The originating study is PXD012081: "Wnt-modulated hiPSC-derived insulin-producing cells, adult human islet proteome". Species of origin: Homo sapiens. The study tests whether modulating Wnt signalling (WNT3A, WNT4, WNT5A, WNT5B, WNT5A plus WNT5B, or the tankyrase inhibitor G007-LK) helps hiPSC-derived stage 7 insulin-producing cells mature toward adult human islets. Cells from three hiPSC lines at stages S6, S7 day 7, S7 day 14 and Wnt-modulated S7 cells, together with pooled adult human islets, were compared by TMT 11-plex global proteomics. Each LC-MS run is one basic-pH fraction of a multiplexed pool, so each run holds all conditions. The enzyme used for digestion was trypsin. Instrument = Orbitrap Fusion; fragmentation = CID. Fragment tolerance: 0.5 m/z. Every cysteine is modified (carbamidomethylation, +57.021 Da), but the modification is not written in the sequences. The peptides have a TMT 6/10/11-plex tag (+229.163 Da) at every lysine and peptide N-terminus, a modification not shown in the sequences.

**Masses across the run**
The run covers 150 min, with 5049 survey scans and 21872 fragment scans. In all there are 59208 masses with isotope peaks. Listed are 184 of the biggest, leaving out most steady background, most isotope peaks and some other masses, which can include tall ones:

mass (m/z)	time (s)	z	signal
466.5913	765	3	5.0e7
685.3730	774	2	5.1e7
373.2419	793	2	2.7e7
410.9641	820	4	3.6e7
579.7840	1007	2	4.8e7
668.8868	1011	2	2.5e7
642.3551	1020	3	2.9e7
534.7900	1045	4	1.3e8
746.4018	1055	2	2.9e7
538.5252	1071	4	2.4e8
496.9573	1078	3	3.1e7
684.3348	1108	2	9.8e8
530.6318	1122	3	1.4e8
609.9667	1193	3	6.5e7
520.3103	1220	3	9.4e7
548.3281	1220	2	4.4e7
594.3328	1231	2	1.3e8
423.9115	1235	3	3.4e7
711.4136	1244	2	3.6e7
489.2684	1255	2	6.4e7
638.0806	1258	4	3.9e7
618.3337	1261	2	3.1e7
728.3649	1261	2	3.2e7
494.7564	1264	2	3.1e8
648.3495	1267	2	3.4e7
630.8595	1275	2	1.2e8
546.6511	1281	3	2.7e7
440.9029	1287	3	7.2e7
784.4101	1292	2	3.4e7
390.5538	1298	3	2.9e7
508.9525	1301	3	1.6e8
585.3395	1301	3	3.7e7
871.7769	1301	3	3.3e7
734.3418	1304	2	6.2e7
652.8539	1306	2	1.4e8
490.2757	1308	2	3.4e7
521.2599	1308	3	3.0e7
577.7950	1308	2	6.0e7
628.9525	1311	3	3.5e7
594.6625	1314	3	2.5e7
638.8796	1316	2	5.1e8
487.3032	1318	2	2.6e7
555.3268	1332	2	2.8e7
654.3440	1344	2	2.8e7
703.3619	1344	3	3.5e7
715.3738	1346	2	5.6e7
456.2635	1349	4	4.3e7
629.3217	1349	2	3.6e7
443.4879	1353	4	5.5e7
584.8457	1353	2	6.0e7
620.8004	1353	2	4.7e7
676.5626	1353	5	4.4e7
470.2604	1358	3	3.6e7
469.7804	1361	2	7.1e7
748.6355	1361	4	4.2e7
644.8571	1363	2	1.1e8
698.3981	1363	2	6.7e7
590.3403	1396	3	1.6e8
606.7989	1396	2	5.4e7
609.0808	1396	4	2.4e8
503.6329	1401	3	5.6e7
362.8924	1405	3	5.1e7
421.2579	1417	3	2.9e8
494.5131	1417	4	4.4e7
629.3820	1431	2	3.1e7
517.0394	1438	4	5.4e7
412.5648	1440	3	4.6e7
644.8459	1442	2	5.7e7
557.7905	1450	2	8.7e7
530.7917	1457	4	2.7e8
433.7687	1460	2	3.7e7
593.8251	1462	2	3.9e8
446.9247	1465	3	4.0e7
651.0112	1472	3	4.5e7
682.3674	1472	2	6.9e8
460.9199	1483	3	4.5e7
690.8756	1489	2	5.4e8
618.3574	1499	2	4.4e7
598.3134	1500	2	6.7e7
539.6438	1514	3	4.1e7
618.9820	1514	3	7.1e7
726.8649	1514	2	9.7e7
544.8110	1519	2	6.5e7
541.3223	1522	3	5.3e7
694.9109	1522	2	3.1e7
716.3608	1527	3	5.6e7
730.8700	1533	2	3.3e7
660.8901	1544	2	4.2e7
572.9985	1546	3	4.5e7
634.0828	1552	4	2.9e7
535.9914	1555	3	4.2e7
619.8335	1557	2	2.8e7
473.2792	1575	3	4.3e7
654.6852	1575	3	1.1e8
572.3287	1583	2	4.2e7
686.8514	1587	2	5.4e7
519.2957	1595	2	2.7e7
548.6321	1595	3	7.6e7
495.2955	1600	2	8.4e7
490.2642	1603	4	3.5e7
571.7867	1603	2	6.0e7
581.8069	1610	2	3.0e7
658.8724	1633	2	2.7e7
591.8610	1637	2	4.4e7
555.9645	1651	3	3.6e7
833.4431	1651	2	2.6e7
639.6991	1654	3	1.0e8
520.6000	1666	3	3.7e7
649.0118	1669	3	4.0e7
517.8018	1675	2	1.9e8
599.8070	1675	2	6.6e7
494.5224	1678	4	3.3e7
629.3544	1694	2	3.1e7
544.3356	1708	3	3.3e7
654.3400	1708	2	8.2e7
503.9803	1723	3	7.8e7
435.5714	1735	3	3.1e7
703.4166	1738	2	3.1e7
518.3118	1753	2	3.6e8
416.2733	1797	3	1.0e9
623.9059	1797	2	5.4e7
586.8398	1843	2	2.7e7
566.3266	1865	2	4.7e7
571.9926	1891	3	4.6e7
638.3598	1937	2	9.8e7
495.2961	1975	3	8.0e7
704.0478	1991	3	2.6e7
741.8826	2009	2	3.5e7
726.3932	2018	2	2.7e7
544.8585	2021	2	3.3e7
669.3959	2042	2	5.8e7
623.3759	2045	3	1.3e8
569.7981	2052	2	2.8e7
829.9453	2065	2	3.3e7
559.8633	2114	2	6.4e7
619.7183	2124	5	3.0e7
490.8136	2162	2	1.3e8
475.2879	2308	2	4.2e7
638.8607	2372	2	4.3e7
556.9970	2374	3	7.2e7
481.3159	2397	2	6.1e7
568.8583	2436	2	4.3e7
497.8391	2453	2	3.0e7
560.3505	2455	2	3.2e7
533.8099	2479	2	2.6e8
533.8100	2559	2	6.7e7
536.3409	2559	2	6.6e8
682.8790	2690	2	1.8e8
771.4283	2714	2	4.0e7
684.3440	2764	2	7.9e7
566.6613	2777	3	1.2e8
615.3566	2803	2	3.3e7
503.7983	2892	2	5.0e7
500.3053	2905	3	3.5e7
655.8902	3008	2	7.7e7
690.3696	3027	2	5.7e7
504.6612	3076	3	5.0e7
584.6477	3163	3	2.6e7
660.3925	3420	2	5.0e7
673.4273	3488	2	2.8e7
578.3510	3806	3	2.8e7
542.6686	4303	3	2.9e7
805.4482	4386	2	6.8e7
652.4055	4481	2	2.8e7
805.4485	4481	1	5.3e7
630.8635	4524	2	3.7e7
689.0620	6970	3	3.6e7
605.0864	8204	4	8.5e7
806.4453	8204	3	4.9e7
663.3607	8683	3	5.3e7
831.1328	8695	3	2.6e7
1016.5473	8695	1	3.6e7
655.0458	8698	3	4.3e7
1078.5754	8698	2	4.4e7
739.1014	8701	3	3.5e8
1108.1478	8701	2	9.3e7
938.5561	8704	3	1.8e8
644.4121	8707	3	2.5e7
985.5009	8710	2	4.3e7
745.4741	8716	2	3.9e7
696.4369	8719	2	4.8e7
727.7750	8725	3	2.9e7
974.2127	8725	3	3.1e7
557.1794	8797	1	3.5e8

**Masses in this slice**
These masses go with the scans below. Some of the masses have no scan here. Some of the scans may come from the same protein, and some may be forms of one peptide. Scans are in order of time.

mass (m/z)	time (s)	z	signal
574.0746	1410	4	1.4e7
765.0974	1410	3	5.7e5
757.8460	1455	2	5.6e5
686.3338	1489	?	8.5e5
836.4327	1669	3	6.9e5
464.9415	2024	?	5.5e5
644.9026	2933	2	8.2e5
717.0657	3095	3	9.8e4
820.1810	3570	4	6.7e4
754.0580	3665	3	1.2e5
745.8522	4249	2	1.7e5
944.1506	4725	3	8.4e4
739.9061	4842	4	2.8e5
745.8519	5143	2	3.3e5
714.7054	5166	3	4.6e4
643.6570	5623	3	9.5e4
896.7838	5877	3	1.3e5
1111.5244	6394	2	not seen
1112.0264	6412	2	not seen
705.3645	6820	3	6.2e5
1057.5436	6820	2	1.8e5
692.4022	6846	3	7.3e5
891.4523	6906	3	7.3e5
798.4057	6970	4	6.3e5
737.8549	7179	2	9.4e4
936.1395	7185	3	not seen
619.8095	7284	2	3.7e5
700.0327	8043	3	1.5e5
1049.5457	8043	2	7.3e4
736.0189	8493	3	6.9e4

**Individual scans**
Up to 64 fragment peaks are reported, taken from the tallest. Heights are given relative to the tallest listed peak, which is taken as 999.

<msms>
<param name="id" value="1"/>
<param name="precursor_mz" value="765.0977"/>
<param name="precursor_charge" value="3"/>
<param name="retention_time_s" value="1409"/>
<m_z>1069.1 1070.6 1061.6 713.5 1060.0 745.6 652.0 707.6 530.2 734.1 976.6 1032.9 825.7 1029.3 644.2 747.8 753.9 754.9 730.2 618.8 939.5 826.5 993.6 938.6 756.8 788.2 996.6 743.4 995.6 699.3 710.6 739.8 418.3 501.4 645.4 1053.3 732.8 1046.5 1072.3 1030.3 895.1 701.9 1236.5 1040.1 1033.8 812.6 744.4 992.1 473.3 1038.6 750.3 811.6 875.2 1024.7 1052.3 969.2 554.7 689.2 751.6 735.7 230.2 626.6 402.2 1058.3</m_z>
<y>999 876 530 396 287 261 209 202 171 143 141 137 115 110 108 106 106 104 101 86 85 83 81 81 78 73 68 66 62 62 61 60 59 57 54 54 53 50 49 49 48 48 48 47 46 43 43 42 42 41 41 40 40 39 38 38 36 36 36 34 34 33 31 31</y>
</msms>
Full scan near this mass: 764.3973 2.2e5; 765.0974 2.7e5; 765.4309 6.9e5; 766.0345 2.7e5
Explained peaks:
  1060.0 b12++
  530.2 y4-NH3+ or y7++
  825.7 b8++
  644.2 y5+
  618.8 b6++
  938.6 b10++
  995.6 b11++
  418.3 y3+
  501.4 y6++
  645.4 y5+ iso1
Best candidate: LYKENEGKPENER
Conf.: 90%
Lower-ranked matches: none
Source protein: Transcription elongation factor A protein-like 5 (TCEAL5, Q5H9L2)

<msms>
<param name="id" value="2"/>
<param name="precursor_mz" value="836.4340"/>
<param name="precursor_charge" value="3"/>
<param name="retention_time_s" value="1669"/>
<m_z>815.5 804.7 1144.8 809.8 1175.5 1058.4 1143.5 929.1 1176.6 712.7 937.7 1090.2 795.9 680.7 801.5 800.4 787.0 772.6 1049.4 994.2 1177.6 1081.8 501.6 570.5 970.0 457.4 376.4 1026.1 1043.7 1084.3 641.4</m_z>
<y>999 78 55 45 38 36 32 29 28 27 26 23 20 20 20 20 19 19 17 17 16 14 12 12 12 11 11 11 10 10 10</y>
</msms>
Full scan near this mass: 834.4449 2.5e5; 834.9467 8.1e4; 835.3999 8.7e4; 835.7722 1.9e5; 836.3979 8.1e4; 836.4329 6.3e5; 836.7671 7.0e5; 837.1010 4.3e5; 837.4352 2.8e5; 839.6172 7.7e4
Explained peaks:
  929.1 b14++
  937.7 b7-H2O+
  1090.2 y16++
Best candidate: VQIAANEETQEREEQM(+15.99)K
Conf.: 90%
Lower-ranked matches: none
Source protein: Nuclear autoantigenic sperm protein (NASP, P49321)

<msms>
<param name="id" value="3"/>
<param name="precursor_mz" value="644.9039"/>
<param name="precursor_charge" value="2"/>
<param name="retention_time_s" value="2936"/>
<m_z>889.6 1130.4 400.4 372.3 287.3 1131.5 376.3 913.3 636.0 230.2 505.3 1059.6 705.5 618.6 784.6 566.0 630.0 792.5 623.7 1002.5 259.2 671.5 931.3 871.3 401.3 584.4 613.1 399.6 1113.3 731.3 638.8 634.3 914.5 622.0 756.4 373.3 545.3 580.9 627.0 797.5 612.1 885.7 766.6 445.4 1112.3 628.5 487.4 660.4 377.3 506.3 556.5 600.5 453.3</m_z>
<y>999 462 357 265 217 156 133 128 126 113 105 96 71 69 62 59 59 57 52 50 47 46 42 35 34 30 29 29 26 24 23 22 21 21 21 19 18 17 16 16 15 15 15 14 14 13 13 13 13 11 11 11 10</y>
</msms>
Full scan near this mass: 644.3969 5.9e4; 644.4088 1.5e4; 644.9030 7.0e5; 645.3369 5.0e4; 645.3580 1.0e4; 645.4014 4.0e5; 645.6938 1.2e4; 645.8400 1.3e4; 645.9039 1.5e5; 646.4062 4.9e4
Explained peaks:
  889.6 y6+
  400.4 b2+
  372.3 a2+
  287.3 b1+
  376.3 y1+
  636.0 prec-H2O++
  505.3 y2+
  705.5 y4+
  618.6 y3+
  784.6 b6+
  792.5 y5+
  1002.5 y7+
  259.2 a1+
  671.5 b5+
  401.3 b2+ iso1
  584.4 b4+
  766.6 b6-H2O+
  377.3 y1+ iso1
  506.3 y2+ iso1
Best candidate: GLPSSIEK
Conf.: 90%
Lower-ranked matches: none

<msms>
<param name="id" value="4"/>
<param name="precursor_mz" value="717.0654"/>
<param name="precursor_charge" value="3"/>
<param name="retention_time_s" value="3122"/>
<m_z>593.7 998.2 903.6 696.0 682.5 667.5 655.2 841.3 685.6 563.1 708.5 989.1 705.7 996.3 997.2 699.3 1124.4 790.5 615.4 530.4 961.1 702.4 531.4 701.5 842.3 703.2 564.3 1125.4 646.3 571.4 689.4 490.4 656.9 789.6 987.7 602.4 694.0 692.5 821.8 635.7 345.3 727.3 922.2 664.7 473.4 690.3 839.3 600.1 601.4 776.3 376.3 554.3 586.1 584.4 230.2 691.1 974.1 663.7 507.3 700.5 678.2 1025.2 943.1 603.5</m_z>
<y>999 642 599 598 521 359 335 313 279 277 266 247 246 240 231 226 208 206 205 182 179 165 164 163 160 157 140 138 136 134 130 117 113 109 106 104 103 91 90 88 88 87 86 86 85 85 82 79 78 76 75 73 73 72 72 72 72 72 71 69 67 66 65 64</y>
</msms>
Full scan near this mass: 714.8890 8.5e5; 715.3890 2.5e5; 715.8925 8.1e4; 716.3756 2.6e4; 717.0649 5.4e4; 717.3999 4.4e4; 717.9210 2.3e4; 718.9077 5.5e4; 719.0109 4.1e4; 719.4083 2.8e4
Explained peaks:
  903.6 y14++
  655.2 y10++
  841.3 b5+
  563.1 y8++
  842.3 b5+ iso1
  571.4 y5+
  821.8 y13++
  345.3 y3+
  727.3 b4+
  507.3 b2+
Best candidate: NYGYNPSPVKPEGLR
Conf.: 99%
Lower-ranked matches: none
Source protein: Histone-lysine N-methyltransferase SETDB1 (SETDB1, Q15047)

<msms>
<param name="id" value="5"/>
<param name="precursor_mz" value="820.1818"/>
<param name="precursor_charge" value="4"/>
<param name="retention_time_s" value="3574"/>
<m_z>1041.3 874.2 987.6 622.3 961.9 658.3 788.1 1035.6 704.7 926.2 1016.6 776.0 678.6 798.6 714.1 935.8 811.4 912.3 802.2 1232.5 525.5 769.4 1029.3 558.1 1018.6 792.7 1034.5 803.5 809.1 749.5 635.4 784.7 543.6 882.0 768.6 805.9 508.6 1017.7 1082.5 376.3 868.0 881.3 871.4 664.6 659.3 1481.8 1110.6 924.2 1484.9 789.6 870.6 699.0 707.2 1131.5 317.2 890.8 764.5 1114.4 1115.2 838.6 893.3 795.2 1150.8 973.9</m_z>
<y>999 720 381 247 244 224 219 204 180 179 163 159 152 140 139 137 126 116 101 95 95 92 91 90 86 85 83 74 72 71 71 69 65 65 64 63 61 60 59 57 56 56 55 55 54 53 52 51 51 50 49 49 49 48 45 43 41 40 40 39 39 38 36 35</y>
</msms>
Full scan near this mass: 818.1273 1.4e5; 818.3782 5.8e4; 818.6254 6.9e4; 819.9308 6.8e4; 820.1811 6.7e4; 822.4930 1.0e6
Explained peaks:
  1041.3 b15-H2O++
  874.2 y18+++
  987.6 y21+++
  622.3 b7++
  961.9 y14++
  658.3 b4+
  704.7 y9++
  926.2 y13++
  678.6 b8++
  714.1 b9++
  935.8 b13++
  912.3 y19+++
  525.5 y6++
  558.1 b6++
  749.5 b10++
  635.4 y3+
  376.3 y1+
  659.3 b4+ iso1
  1131.5 y17++
  317.2 b1+
  764.5 y4+
  893.3 y5+
Best candidate: SPEDKVQIAANEETQEREEQMK selected as M+1
Conf.: 65%
Lower-ranked matches: SPEDKVQIAAN(+0.98)EETQEREEQMK (prob. 20%); SPEDKVQIAANEETQ(+0.98)EREEQMK (prob. 10%)
Source protein: Nuclear autoantigenic sperm protein (NASP, P49321)

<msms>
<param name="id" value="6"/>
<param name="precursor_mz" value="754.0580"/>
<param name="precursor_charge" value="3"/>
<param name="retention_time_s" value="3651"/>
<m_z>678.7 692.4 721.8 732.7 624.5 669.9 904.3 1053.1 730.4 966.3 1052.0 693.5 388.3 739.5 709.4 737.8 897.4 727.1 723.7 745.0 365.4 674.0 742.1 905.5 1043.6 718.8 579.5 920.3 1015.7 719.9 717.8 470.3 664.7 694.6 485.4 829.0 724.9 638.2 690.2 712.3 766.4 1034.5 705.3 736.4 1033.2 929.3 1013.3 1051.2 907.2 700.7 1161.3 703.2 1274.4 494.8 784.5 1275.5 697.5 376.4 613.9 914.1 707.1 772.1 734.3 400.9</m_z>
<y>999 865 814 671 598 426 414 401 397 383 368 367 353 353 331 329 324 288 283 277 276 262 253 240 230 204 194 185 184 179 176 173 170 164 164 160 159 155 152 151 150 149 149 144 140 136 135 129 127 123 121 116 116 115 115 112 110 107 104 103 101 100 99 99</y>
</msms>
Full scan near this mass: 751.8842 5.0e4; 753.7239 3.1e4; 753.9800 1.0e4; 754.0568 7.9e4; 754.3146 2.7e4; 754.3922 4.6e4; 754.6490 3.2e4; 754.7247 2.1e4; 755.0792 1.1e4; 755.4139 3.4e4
Explained peaks:
  624.5 b9++
  730.4 y8+
  966.3 y19++
  674.0 b10++
  1043.6 b19++
  712.3 y8-H2O+
  766.4 b12++
  400.9 b5++
Best candidate: VAERDGFQDVLAPGEGSAGR
Conf.: 90%
Lower-ranked matches: none
Source protein: Patatin-like phospholipase domain-containing protein 6 (PNPLA6, Q8IY17)

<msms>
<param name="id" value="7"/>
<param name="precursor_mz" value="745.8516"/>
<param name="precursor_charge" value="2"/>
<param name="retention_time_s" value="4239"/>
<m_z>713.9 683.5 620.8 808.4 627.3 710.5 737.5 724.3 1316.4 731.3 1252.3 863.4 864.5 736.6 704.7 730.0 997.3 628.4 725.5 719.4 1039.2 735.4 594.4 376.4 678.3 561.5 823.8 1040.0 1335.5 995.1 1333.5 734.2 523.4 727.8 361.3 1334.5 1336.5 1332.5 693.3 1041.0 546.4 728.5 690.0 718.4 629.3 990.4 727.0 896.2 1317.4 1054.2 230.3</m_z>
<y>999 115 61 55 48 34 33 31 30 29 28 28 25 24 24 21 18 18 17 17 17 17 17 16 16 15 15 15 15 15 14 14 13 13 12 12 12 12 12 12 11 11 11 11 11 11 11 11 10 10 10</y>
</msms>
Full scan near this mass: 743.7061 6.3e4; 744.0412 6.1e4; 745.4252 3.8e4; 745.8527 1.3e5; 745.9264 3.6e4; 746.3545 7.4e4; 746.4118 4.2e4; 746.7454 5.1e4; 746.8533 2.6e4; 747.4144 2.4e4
Explained peaks:
  683.5 y5+
  808.4 b5+
  1316.4 b9+
  1317.4 b9+ iso1
Best candidate: MANM(+15.99)DFVFDR
Conf.: 85%
Lower-ranked matches: none
Source protein: Cap-specific mRNA (nucleoside-2'-O-)-methyltransferase 1 (CMTR1, Q8N1G2)

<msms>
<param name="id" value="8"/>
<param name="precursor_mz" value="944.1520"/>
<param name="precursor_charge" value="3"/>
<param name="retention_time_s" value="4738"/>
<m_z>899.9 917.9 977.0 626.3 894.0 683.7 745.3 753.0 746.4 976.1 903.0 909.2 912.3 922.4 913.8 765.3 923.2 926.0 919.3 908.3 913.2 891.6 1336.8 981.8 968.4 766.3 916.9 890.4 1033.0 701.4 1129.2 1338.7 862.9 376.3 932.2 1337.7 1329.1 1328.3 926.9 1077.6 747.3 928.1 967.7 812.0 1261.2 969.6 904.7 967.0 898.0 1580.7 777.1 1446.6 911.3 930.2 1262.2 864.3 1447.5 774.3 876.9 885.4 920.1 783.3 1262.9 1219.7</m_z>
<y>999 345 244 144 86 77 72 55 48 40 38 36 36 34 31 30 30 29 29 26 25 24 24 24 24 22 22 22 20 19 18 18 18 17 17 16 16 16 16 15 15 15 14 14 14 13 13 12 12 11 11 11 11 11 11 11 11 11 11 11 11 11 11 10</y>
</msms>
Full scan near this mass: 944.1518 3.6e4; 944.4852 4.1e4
Explained peaks: no assignments
Best candidate: none found

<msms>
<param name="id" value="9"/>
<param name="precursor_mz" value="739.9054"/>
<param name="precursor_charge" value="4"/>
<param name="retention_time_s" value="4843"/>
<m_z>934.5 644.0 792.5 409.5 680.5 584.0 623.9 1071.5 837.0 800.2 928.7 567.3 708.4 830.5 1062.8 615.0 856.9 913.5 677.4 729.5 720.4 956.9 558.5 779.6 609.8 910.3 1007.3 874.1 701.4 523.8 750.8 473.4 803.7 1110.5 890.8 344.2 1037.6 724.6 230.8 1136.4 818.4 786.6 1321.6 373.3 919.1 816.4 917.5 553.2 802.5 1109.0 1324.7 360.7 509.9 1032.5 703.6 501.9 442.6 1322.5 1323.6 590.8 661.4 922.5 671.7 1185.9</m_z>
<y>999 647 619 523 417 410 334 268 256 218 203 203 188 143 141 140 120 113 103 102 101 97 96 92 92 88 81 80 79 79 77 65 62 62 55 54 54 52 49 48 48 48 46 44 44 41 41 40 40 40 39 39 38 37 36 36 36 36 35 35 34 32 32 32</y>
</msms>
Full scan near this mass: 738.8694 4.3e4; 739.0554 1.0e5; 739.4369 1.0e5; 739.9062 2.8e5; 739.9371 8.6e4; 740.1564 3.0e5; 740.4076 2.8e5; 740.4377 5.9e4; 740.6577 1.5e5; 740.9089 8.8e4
Explained peaks:
  792.5 b16+++
  800.2 y11++
  567.3 b7++
  830.5 b17+++
  856.9 y12++
  677.4 b13+++
  729.5 b10++
  720.4 b10-H2O++ or b14+++
  956.9 y14++
  910.3 y7-H2O+
  1007.3 y15++
  874.1 b18+++
  816.4 b4+
  1185.9 y19++
Best candidate: KGGDQTSLLVVDKETDNMYR
Conf.: 99%
Lower-ranked matches: none
Source protein: Na(+)/H(+) exchange regulatory cofactor NHE-RF3 (PDZK1, Q5T2W1) (or a close relative)

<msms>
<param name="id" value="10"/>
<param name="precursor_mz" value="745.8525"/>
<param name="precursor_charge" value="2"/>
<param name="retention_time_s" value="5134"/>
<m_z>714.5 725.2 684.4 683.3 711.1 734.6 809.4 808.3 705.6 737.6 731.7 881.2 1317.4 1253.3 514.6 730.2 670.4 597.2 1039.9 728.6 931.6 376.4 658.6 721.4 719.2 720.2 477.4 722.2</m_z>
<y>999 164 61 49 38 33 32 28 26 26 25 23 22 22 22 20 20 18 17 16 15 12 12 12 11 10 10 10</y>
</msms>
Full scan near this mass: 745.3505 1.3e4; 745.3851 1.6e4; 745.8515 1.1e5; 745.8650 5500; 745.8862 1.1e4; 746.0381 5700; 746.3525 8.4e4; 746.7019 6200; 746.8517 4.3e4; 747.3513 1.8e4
Explained peaks:
  683.3 y5+
  808.3 b5+
Best candidate: M(+15.99)ANMDFVFDR
Conf.: 40%
Lower-ranked matches: MANM(+15.99)DFVFDR (prob. 15%)
Source protein: Cap-specific mRNA (nucleoside-2'-O-)-methyltransferase 1 (CMTR1, Q8N1G2), if the peptide is right

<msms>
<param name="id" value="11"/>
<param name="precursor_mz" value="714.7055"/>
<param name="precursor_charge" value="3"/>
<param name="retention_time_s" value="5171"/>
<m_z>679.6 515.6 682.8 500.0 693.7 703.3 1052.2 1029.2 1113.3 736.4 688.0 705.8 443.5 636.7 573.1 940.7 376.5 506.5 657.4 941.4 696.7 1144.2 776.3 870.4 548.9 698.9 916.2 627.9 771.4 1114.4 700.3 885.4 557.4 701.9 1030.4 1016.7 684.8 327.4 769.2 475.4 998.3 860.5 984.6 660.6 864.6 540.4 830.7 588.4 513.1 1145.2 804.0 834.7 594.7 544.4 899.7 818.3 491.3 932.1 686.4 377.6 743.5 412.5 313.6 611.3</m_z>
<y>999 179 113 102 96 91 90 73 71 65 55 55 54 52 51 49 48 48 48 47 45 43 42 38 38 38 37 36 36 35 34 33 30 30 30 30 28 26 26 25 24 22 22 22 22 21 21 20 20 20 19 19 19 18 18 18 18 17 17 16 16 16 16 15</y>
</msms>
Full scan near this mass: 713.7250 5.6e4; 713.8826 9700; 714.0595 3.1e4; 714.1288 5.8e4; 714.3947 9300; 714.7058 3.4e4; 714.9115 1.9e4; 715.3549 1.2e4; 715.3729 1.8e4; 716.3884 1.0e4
Explained peaks:
  515.6 y9++
  500.0 b7++
  1029.2 y9+
  1113.3 b8+
  1144.2 y10+
  1114.4 b8+ iso1
  885.4 b6+
  1030.4 y9+ iso1
  998.3 b7+
  1145.2 y10+ iso1
Best candidate: ENALNNLDPNTELNVSR
Conf.: 99%
Lower-ranked matches: none
Source protein: Dystrobrevin alpha (DTNA, Q9Y4J8)

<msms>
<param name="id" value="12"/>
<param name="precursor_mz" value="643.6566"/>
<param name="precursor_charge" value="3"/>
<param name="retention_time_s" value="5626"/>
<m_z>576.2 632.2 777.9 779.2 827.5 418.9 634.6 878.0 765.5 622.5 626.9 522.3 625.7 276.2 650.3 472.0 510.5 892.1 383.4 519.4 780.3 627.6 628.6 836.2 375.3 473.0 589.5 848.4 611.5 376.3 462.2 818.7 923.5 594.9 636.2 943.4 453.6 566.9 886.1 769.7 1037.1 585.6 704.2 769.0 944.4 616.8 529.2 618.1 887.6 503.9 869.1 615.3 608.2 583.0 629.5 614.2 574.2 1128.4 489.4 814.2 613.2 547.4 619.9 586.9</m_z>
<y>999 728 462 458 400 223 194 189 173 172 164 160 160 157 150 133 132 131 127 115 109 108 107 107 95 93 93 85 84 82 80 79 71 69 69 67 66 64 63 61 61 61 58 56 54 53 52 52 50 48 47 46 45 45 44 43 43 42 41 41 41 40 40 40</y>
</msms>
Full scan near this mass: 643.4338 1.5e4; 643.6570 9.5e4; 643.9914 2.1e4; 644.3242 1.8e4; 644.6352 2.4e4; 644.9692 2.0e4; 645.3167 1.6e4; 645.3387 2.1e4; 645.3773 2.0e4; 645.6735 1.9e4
Explained peaks:
  576.2 b8++
  777.9 b11++
  779.2 y6+
  827.5 b12++
  418.9 b5++
  878.0 b13++
  765.5 b4+
  522.3 y4+
  276.2 y2+
  650.3 y5+
  510.5 b7-H2O++
  383.4 b4++
  519.4 b7++
  780.3 y6+ iso1
  836.2 b5+
  375.3 y3+
  923.5 b6+
  636.2 b3+
  503.9 y8++
  583.0 y10++
  547.4 y9++
Best candidate: DYQEASNLEQFVTR
Conf.: 99%
Lower-ranked matches: none
Source protein: N-terminal EF-hand calcium-binding protein 1 (NECAB1, Q8N987)

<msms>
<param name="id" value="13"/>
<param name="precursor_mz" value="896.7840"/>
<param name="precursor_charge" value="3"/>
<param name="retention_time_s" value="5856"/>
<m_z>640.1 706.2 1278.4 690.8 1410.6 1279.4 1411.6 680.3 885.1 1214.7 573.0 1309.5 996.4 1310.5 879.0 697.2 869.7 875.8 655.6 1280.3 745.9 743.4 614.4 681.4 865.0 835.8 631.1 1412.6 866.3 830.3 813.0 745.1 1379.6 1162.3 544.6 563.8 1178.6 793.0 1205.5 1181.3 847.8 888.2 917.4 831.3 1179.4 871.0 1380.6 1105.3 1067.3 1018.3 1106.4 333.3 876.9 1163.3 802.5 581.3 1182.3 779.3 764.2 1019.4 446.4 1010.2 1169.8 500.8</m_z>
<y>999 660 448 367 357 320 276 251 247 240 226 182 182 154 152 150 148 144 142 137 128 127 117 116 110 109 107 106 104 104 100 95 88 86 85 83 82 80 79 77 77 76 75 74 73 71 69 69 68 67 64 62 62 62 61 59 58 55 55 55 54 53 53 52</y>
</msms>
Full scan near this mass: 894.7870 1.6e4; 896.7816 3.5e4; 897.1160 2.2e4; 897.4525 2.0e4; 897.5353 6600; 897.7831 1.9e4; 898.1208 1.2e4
Explained peaks:
  640.1 y14++
  1278.4 y14+
  690.8 y15++
  1410.6 b12+
  1279.4 y14+ iso1
  1411.6 b12+ iso1
  680.3 y6+
  1309.5 b11+
  1310.5 b11+ iso1
  743.4 b5+
  614.4 b4+
  681.4 y6+ iso1
  835.8 y18++
  866.3 y8+
  830.3 b6+
  1379.6 y15+
  1178.6 b23++
  917.4 b7+
  1380.6 y15+ iso1
  1067.3 y11+
  1018.3 b8+
  333.3 y3+
  779.3 y7+
  1019.4 b8+ iso1
  446.4 y4+
Best candidate: ATLVESSTSGFTPGGGGSSVSM(+15.99)IASR
Conf.: 99%
Lower-ranked matches: none
Source protein: Nuclear autoantigenic sperm protein (NASP, P49321)

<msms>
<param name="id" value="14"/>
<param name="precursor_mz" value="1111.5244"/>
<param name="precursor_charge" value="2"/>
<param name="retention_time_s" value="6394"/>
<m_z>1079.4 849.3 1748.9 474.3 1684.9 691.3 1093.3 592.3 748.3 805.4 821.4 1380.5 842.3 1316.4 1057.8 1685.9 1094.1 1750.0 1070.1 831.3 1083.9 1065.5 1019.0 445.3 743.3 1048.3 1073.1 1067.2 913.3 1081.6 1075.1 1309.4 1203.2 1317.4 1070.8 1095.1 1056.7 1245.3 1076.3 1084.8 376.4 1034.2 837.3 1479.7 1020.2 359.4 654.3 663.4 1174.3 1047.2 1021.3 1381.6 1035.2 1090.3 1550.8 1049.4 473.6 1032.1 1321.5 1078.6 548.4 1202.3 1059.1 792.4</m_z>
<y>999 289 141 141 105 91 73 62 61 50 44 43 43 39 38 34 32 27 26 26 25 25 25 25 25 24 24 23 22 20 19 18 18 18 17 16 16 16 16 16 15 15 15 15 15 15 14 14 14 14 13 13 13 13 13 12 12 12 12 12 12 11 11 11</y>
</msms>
Explained peaks:
  1748.9 y13+
  474.3 b2+
  1380.5 y9+
  842.3 b6+
  1750.0 y13+ iso1
  743.3 b5+
  1048.3 y6+
  913.3 b7+
  1381.6 y9+ iso1
  1049.4 y6+ iso1
Best candidate: EDPTAVACTFSCM(+15.99)MK
Conf.: 45%
Lower-ranked matches: EDPTAVACTFSCMM(+15.99)K (prob. 40%)
Source protein: Coatomer subunit gamma-1 (COPG1, Q9Y678)

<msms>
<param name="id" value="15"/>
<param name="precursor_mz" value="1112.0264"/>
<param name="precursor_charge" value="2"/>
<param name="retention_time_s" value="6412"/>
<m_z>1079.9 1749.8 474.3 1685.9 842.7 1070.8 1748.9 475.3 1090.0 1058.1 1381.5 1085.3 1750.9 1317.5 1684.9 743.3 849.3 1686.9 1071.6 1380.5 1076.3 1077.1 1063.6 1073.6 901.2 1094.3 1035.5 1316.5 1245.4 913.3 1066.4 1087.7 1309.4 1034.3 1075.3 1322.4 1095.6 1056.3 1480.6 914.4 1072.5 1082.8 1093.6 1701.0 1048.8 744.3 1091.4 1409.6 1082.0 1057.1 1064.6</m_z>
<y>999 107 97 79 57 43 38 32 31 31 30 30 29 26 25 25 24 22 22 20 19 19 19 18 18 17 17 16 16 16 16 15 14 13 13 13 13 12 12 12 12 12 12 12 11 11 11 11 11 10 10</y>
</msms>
Explained peaks:
  474.3 b2+
  842.7 b6+
  1748.9 y13+
  475.3 b2+ iso1
  743.3 b5+
  744.3 b5+ iso1
Best candidate: EDPTAVACTFSCM(+15.99)MK selected as M+1
Conf.: 40%
Lower-ranked matches: EDPTAVACTFSCMM(+15.99)K selected as M+1 (prob. 35%)
Source protein: Coatomer subunit gamma-1 (COPG1, Q9Y678), if the peptide is right

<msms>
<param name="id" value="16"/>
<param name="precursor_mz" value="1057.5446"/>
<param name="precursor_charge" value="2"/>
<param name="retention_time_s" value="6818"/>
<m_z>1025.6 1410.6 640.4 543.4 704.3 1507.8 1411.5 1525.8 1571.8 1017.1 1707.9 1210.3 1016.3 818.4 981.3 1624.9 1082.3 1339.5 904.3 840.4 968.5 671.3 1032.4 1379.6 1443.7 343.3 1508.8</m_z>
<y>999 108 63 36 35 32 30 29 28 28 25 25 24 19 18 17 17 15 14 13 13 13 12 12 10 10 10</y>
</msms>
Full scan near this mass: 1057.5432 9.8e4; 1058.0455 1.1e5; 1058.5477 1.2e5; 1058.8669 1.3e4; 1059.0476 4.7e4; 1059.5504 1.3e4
Explained peaks:
  1410.6 y12+
  543.4 y5+
  704.3 b4+
  1507.8 y13-H2O+
  1411.5 y12+ iso1
  1525.8 y13+
  1571.8 b11+
  1210.3 y10+
  818.4 y7+
  671.3 y6+
  1032.4 b7+
  1443.7 b10+
  343.3 b1+
  1508.8 y13-H2O+ iso1
Best candidate: LM(+15.99)VDAEQTYFQPAISR
Conf.: 99%
Lower-ranked matches: none
Source protein: Proline dehydrogenase 1, mitochondrial (PRODH, O43272)

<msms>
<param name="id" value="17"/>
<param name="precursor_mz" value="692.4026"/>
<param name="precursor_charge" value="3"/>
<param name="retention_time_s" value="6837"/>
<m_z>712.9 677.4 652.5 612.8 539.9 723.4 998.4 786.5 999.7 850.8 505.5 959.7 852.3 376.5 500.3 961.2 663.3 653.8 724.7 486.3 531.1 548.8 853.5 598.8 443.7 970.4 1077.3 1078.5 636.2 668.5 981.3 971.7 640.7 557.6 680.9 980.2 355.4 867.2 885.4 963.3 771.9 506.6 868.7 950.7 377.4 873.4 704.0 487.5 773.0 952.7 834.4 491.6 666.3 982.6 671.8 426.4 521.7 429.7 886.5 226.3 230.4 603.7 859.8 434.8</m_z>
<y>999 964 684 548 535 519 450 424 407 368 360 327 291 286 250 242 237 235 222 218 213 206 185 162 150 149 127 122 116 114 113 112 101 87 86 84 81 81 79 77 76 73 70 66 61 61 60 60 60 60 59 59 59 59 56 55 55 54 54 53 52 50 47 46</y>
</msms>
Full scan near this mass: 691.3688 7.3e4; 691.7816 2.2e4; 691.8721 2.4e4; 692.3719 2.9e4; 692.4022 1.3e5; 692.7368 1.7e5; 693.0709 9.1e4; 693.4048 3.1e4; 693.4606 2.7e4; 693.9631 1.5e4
Explained peaks:
  652.5 y3+
  612.8 b9++
  723.4 y4+
  850.8 b13++
  505.5 y2+
  852.3 y5+
  376.5 y1+
  500.3 b7++
  548.8 b8++
  853.5 y5+ iso1
  443.7 b6++
  867.2 y13++
  506.6 y2+ iso1
  377.4 y1+ iso1
Best candidate: IRELGSLPQEAFEK
Conf.: 99%
Lower-ranked matches: none
Source protein: Structural maintenance of chromosomes protein 3 (SMC3, Q9UQE7)

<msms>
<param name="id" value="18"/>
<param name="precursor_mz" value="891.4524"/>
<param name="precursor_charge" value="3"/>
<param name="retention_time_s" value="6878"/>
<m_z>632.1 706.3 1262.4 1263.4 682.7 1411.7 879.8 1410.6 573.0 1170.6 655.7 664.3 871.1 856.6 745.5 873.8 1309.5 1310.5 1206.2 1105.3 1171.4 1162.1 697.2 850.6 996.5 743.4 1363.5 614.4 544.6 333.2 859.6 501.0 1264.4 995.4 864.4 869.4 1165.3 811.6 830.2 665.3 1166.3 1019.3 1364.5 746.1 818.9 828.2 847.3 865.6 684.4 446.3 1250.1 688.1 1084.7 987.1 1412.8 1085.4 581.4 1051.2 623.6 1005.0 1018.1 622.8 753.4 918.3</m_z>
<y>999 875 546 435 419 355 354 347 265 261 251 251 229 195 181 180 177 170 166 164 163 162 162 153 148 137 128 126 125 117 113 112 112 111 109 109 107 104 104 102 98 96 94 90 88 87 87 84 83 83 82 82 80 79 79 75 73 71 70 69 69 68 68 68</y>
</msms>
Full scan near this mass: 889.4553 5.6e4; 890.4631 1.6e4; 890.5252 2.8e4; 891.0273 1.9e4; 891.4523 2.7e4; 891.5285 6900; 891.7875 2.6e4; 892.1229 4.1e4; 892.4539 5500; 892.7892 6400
Relative to scan 13, this peptide measures about 15.99 Da lighter. The peaks in common include that scan's b4+, b5+, b6+, b11+, b12+, y3+ and y4+. Shifted by that mass, divided by the ion's charge: that scan's b23++ to 1170.6, y6+ to 664.3, y11+ to 1051.2, y14+ to 1262.4, y14++ to 632.1.
Explained peaks:
  632.1 y14++
  1262.4 y14+
  1263.4 y14+ iso1
  682.7 y15++
  1411.7 b12+ iso1
  1410.6 b12+
  1170.6 b23++
  664.3 y6+
  1309.5 b11+
  1310.5 b11+ iso1
  1206.2 b24++
  743.4 b5+
  1363.5 y15+
  614.4 b4+
  333.2 y3+
  869.4 y19-H2O++
  1165.3 y13+
  811.6 b15++
  830.2 b6+
  665.3 y6+ iso1
  1166.3 y13+ iso1
  1364.5 y15+ iso1
  818.9 y18-H2O++
  828.2 y18++
  446.3 y4+
  1051.2 y11+
  1005.0 b20++
  622.8 y14-H2O++
Best candidate: ATLVESSTSGFTPGGGGSSVSMIASR
Conf.: 99%
Lower-ranked matches: none
Source protein: Nuclear autoantigenic sperm protein (NASP, P49321)

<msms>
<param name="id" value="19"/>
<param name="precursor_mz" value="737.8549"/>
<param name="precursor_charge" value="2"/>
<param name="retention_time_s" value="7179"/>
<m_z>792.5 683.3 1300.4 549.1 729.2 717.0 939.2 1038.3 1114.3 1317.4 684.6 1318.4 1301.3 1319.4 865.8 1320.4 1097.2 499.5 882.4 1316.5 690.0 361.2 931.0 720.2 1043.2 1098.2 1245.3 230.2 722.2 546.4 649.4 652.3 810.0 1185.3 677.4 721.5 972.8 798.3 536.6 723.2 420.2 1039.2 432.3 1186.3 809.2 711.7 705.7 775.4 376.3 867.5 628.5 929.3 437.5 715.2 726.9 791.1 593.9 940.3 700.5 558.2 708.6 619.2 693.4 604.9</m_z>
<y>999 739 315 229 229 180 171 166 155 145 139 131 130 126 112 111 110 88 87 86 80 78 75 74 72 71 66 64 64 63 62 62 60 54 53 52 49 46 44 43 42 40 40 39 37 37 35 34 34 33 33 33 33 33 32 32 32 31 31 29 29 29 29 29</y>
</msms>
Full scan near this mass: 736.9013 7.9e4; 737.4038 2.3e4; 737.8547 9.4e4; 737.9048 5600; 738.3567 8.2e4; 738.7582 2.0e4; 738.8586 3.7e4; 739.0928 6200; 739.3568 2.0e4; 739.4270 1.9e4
Compared with scan 7, the neutral mass is about 15.99 Da lighter. Recurring here: that scan's y5+. Shifted by that mass: that scan's b5+ to 792.5, b9+ to 1300.4.
Explained peaks:
  792.5 b5+
  683.3 y5+
  1300.4 b9+
  939.2 b6+
  1038.3 b7+
  1114.3 y9+
  1301.3 b9+ iso1
  1097.2 y9-NH3+
  361.2 b1+
  1043.2 y8+
  1098.2 y9-NH3+ iso1
  1185.3 b8+
  798.3 y6+
  1039.2 b7+ iso1
  1186.3 b8+ iso1
  929.3 y7+
  940.3 b6+ iso1
Best candidate: MANMDFVFDR
Conf.: 99%
Lower-ranked matches: none
Source protein: Cap-specific mRNA (nucleoside-2'-O-)-methyltransferase 1 (CMTR1, Q8N1G2)

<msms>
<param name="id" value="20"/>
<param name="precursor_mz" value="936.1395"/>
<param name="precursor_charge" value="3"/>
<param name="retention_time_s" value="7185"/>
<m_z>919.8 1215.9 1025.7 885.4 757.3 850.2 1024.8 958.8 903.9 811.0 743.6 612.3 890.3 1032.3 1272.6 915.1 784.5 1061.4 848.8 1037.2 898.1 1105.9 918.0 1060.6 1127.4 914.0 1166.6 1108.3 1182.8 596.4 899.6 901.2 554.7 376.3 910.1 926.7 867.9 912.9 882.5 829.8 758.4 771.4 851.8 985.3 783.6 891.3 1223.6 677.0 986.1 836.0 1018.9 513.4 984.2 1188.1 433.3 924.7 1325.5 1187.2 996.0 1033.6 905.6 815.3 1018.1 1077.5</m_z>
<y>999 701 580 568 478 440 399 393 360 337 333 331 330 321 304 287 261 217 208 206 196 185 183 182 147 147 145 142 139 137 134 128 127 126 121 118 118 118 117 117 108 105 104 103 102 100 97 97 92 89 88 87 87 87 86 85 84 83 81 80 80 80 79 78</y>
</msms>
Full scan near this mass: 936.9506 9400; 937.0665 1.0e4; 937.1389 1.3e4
Explained peaks: no assignments
Best candidate: no peptide assigned

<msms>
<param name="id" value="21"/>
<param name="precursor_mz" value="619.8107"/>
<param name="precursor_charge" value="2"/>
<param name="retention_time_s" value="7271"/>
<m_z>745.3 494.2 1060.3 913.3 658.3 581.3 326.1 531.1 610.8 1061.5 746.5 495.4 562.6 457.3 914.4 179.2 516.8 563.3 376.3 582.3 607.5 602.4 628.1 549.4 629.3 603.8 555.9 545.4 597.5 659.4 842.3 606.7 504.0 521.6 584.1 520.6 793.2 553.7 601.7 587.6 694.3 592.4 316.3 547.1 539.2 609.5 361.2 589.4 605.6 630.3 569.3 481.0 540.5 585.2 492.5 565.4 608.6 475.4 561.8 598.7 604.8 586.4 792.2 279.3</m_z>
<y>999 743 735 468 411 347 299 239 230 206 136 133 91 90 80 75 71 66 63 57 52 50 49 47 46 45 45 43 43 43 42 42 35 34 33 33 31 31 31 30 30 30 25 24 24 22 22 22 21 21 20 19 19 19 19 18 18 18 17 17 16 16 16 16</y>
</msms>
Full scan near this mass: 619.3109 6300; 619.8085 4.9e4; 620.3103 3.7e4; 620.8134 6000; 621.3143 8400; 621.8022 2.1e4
Explained peaks:
  745.3 b4+
  494.2 y4+
  1060.3 b7+
  913.3 b6+
  658.3 b3+
  581.3 y5+
  326.1 y2+
  610.8 prec-H2O++
  746.5 b4+ iso1
  495.4 y4+ iso1
  914.4 b6+ iso1
  179.2 y1+
  563.3 y5-H2O+
  582.3 y5+ iso1
  545.4 b2+
  659.4 b3+ iso1
  842.3 b5+
  694.3 y6+
Best candidate: EWISPAFC
Conf.: 98%
Lower-ranked matches: none
Source protein: Carboxypeptidase B (CPB1, P15086) (or a close relative)

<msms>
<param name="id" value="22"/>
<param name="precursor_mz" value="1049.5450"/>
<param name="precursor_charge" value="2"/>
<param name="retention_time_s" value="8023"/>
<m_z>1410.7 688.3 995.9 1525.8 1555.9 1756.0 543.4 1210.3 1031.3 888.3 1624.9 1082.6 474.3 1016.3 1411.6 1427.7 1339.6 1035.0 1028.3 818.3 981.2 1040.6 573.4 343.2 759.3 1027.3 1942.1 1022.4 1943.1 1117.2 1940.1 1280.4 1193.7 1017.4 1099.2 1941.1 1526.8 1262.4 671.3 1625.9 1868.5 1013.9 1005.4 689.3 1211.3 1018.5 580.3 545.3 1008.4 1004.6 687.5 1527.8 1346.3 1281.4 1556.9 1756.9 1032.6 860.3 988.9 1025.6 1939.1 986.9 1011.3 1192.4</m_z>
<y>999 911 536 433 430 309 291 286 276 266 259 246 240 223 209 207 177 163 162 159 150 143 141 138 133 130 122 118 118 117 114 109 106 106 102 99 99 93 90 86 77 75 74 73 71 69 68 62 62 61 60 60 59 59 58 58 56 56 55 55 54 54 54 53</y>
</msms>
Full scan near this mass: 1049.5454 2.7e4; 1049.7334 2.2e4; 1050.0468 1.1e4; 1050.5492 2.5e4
Compared with scan 16, this peptide measures about 16.00 Da lighter. Shared peaks include that scan's b1+, y5+, y6+, y7+, y10+, y12+ and y13+. Moved by the same mass: that scan's b4+ to 688.3, b7+ to 1016.3, b10+ to 1427.7, b11+ to 1555.9.
Explained peaks:
  1410.7 y12+
  688.3 b4+
  1525.8 y13+
  1555.9 b11+
  1756.0 y15+
  543.4 y5+
  1210.3 y10+
  888.3 b6+
  1624.9 y14+
  1082.6 y9+
  474.3 b2+
  1016.3 b7+
  1411.6 y12+ iso1
  1427.7 b10+
  1339.6 y11+
  818.3 y7+
  981.2 y8+
  1040.6 prec-H2O++
  573.4 b3+
  343.2 b1+
  759.3 b5+
  1280.4 b9+
  1017.4 b7+ iso1
  1526.8 y13+ iso1
  671.3 y6+
  1625.9 y14+ iso1
  689.3 b4+ iso1
  1211.3 y10+ iso1
  545.3 a3+
  1281.4 b9+ iso1
  1556.9 b11+ iso1
  1756.9 y15+ iso1
  860.3 a6+
  1192.4 y10-H2O+
Best candidate: LMVDAEQTYFQPAISR
Conf.: 99%
Lower-ranked matches: none
Source protein: Proline dehydrogenase 1, mitochondrial (PRODH, O43272)

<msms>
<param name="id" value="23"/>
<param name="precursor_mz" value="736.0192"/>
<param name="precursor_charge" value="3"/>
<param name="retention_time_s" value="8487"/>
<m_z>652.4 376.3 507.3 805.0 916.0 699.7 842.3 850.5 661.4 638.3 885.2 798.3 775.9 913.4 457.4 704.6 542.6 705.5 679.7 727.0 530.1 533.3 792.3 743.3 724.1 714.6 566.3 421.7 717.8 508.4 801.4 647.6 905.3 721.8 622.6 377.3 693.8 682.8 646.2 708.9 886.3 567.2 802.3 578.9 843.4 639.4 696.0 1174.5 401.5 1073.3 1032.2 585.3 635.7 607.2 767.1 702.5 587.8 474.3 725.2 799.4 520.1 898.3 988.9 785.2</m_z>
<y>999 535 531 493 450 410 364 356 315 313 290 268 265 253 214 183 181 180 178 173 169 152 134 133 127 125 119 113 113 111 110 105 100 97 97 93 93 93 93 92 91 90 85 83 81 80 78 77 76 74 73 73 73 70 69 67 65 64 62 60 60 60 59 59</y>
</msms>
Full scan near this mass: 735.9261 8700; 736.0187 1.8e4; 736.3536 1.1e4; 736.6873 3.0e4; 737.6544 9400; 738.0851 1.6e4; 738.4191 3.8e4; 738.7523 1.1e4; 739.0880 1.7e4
Explained peaks:
  652.4 b10-H2O++
  376.3 y1+
  507.3 y2+
  916.0 b14++
  842.3 b6+
  850.5 b13++
  661.4 b10++
  638.3 y3+
  885.2 y5+
  798.3 y4+
  775.9 b12-H2O++
  913.4 b7+
  457.4 b7++
  743.3 b5+
  508.4 y2+ iso1
  647.6 y8++
  377.3 y1+ iso1
  682.8 y9++
  886.3 y5+ iso1
  578.9 b9-H2O++
  843.4 b6+ iso1
  639.4 y3+ iso1
  696.0 b11-H2O++
  1174.5 b9+
  1073.3 b8+
  587.8 b9++
  474.3 b2+
  799.4 y4+ iso1
Best candidate: EDPTAVACTFSCMMK
Conf.: 99%
Lower-ranked matches: none
Source protein: Coatomer subunit gamma-1 (COPG1, Q9Y678)

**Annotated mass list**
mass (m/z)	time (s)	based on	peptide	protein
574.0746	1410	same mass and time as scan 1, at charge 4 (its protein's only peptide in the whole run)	LYKENEGKPENER	TCEAL5 (rests on one peptide)
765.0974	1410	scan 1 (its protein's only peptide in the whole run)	LYKENEGKPENER	TCEAL5 (rests on one peptide)
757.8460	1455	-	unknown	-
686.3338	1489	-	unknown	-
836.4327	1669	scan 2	VQIAANEETQEREEQM(+15.99)K	NASP
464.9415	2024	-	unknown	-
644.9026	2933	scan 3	GLPSSIEK	-
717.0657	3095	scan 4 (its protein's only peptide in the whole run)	NYGYNPSPVKPEGLR	SETDB1 (rests on one peptide)
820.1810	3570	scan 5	SPEDKVQIAANEETQEREEQMK selected as M+1 (uncertain)	NASP
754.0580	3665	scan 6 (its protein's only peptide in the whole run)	VAERDGFQDVLAPGEGSAGR	PNPLA6 (rests on one peptide)
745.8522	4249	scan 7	MANM(+15.99)DFVFDR	CMTR1
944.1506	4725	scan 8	unknown	-
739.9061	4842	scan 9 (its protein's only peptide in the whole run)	KGGDQTSLLVVDKETDNMYR	PDZK1 (or a close relative) (rests on one peptide)
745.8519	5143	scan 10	M(+15.99)ANMDFVFDR (only a guess)	CMTR1, if the peptide is right
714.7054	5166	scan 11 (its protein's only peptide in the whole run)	ENALNNLDPNTELNVSR	DTNA (rests on one peptide)
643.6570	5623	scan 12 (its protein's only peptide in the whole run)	DYQEASNLEQFVTR	NECAB1 (rests on one peptide)
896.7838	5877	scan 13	ATLVESSTSGFTPGGGGSSVSM(+15.99)IASR	NASP
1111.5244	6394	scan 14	EDPTAVACTFSCM(+15.99)MK (site uncertain)	COPG1
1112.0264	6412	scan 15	EDPTAVACTFSCM(+15.99)MK selected as M+1 (only a guess)	COPG1, if the peptide is right
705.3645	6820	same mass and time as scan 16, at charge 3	LM(+15.99)VDAEQTYFQPAISR	PRODH
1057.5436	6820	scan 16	LM(+15.99)VDAEQTYFQPAISR	PRODH
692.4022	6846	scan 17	IRELGSLPQEAFEK	SMC3
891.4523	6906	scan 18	ATLVESSTSGFTPGGGGSSVSMIASR	NASP
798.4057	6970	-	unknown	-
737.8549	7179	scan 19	MANMDFVFDR	CMTR1
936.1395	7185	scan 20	unknown	-
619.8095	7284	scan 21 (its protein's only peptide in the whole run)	EWISPAFC	CPB1 (or a close relative) (rests on one peptide)
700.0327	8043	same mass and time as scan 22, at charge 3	LMVDAEQTYFQPAISR	PRODH
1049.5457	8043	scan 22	LMVDAEQTYFQPAISR	PRODH
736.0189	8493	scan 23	EDPTAVACTFSCMMK	COPG1

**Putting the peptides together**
- Scans 2, 5, 13 and 18: 3 peptides of Nuclear autoantigenic sperm protein (NASP, P49321). These scans cover residues 451-472 and 672-697 of its 788 residues.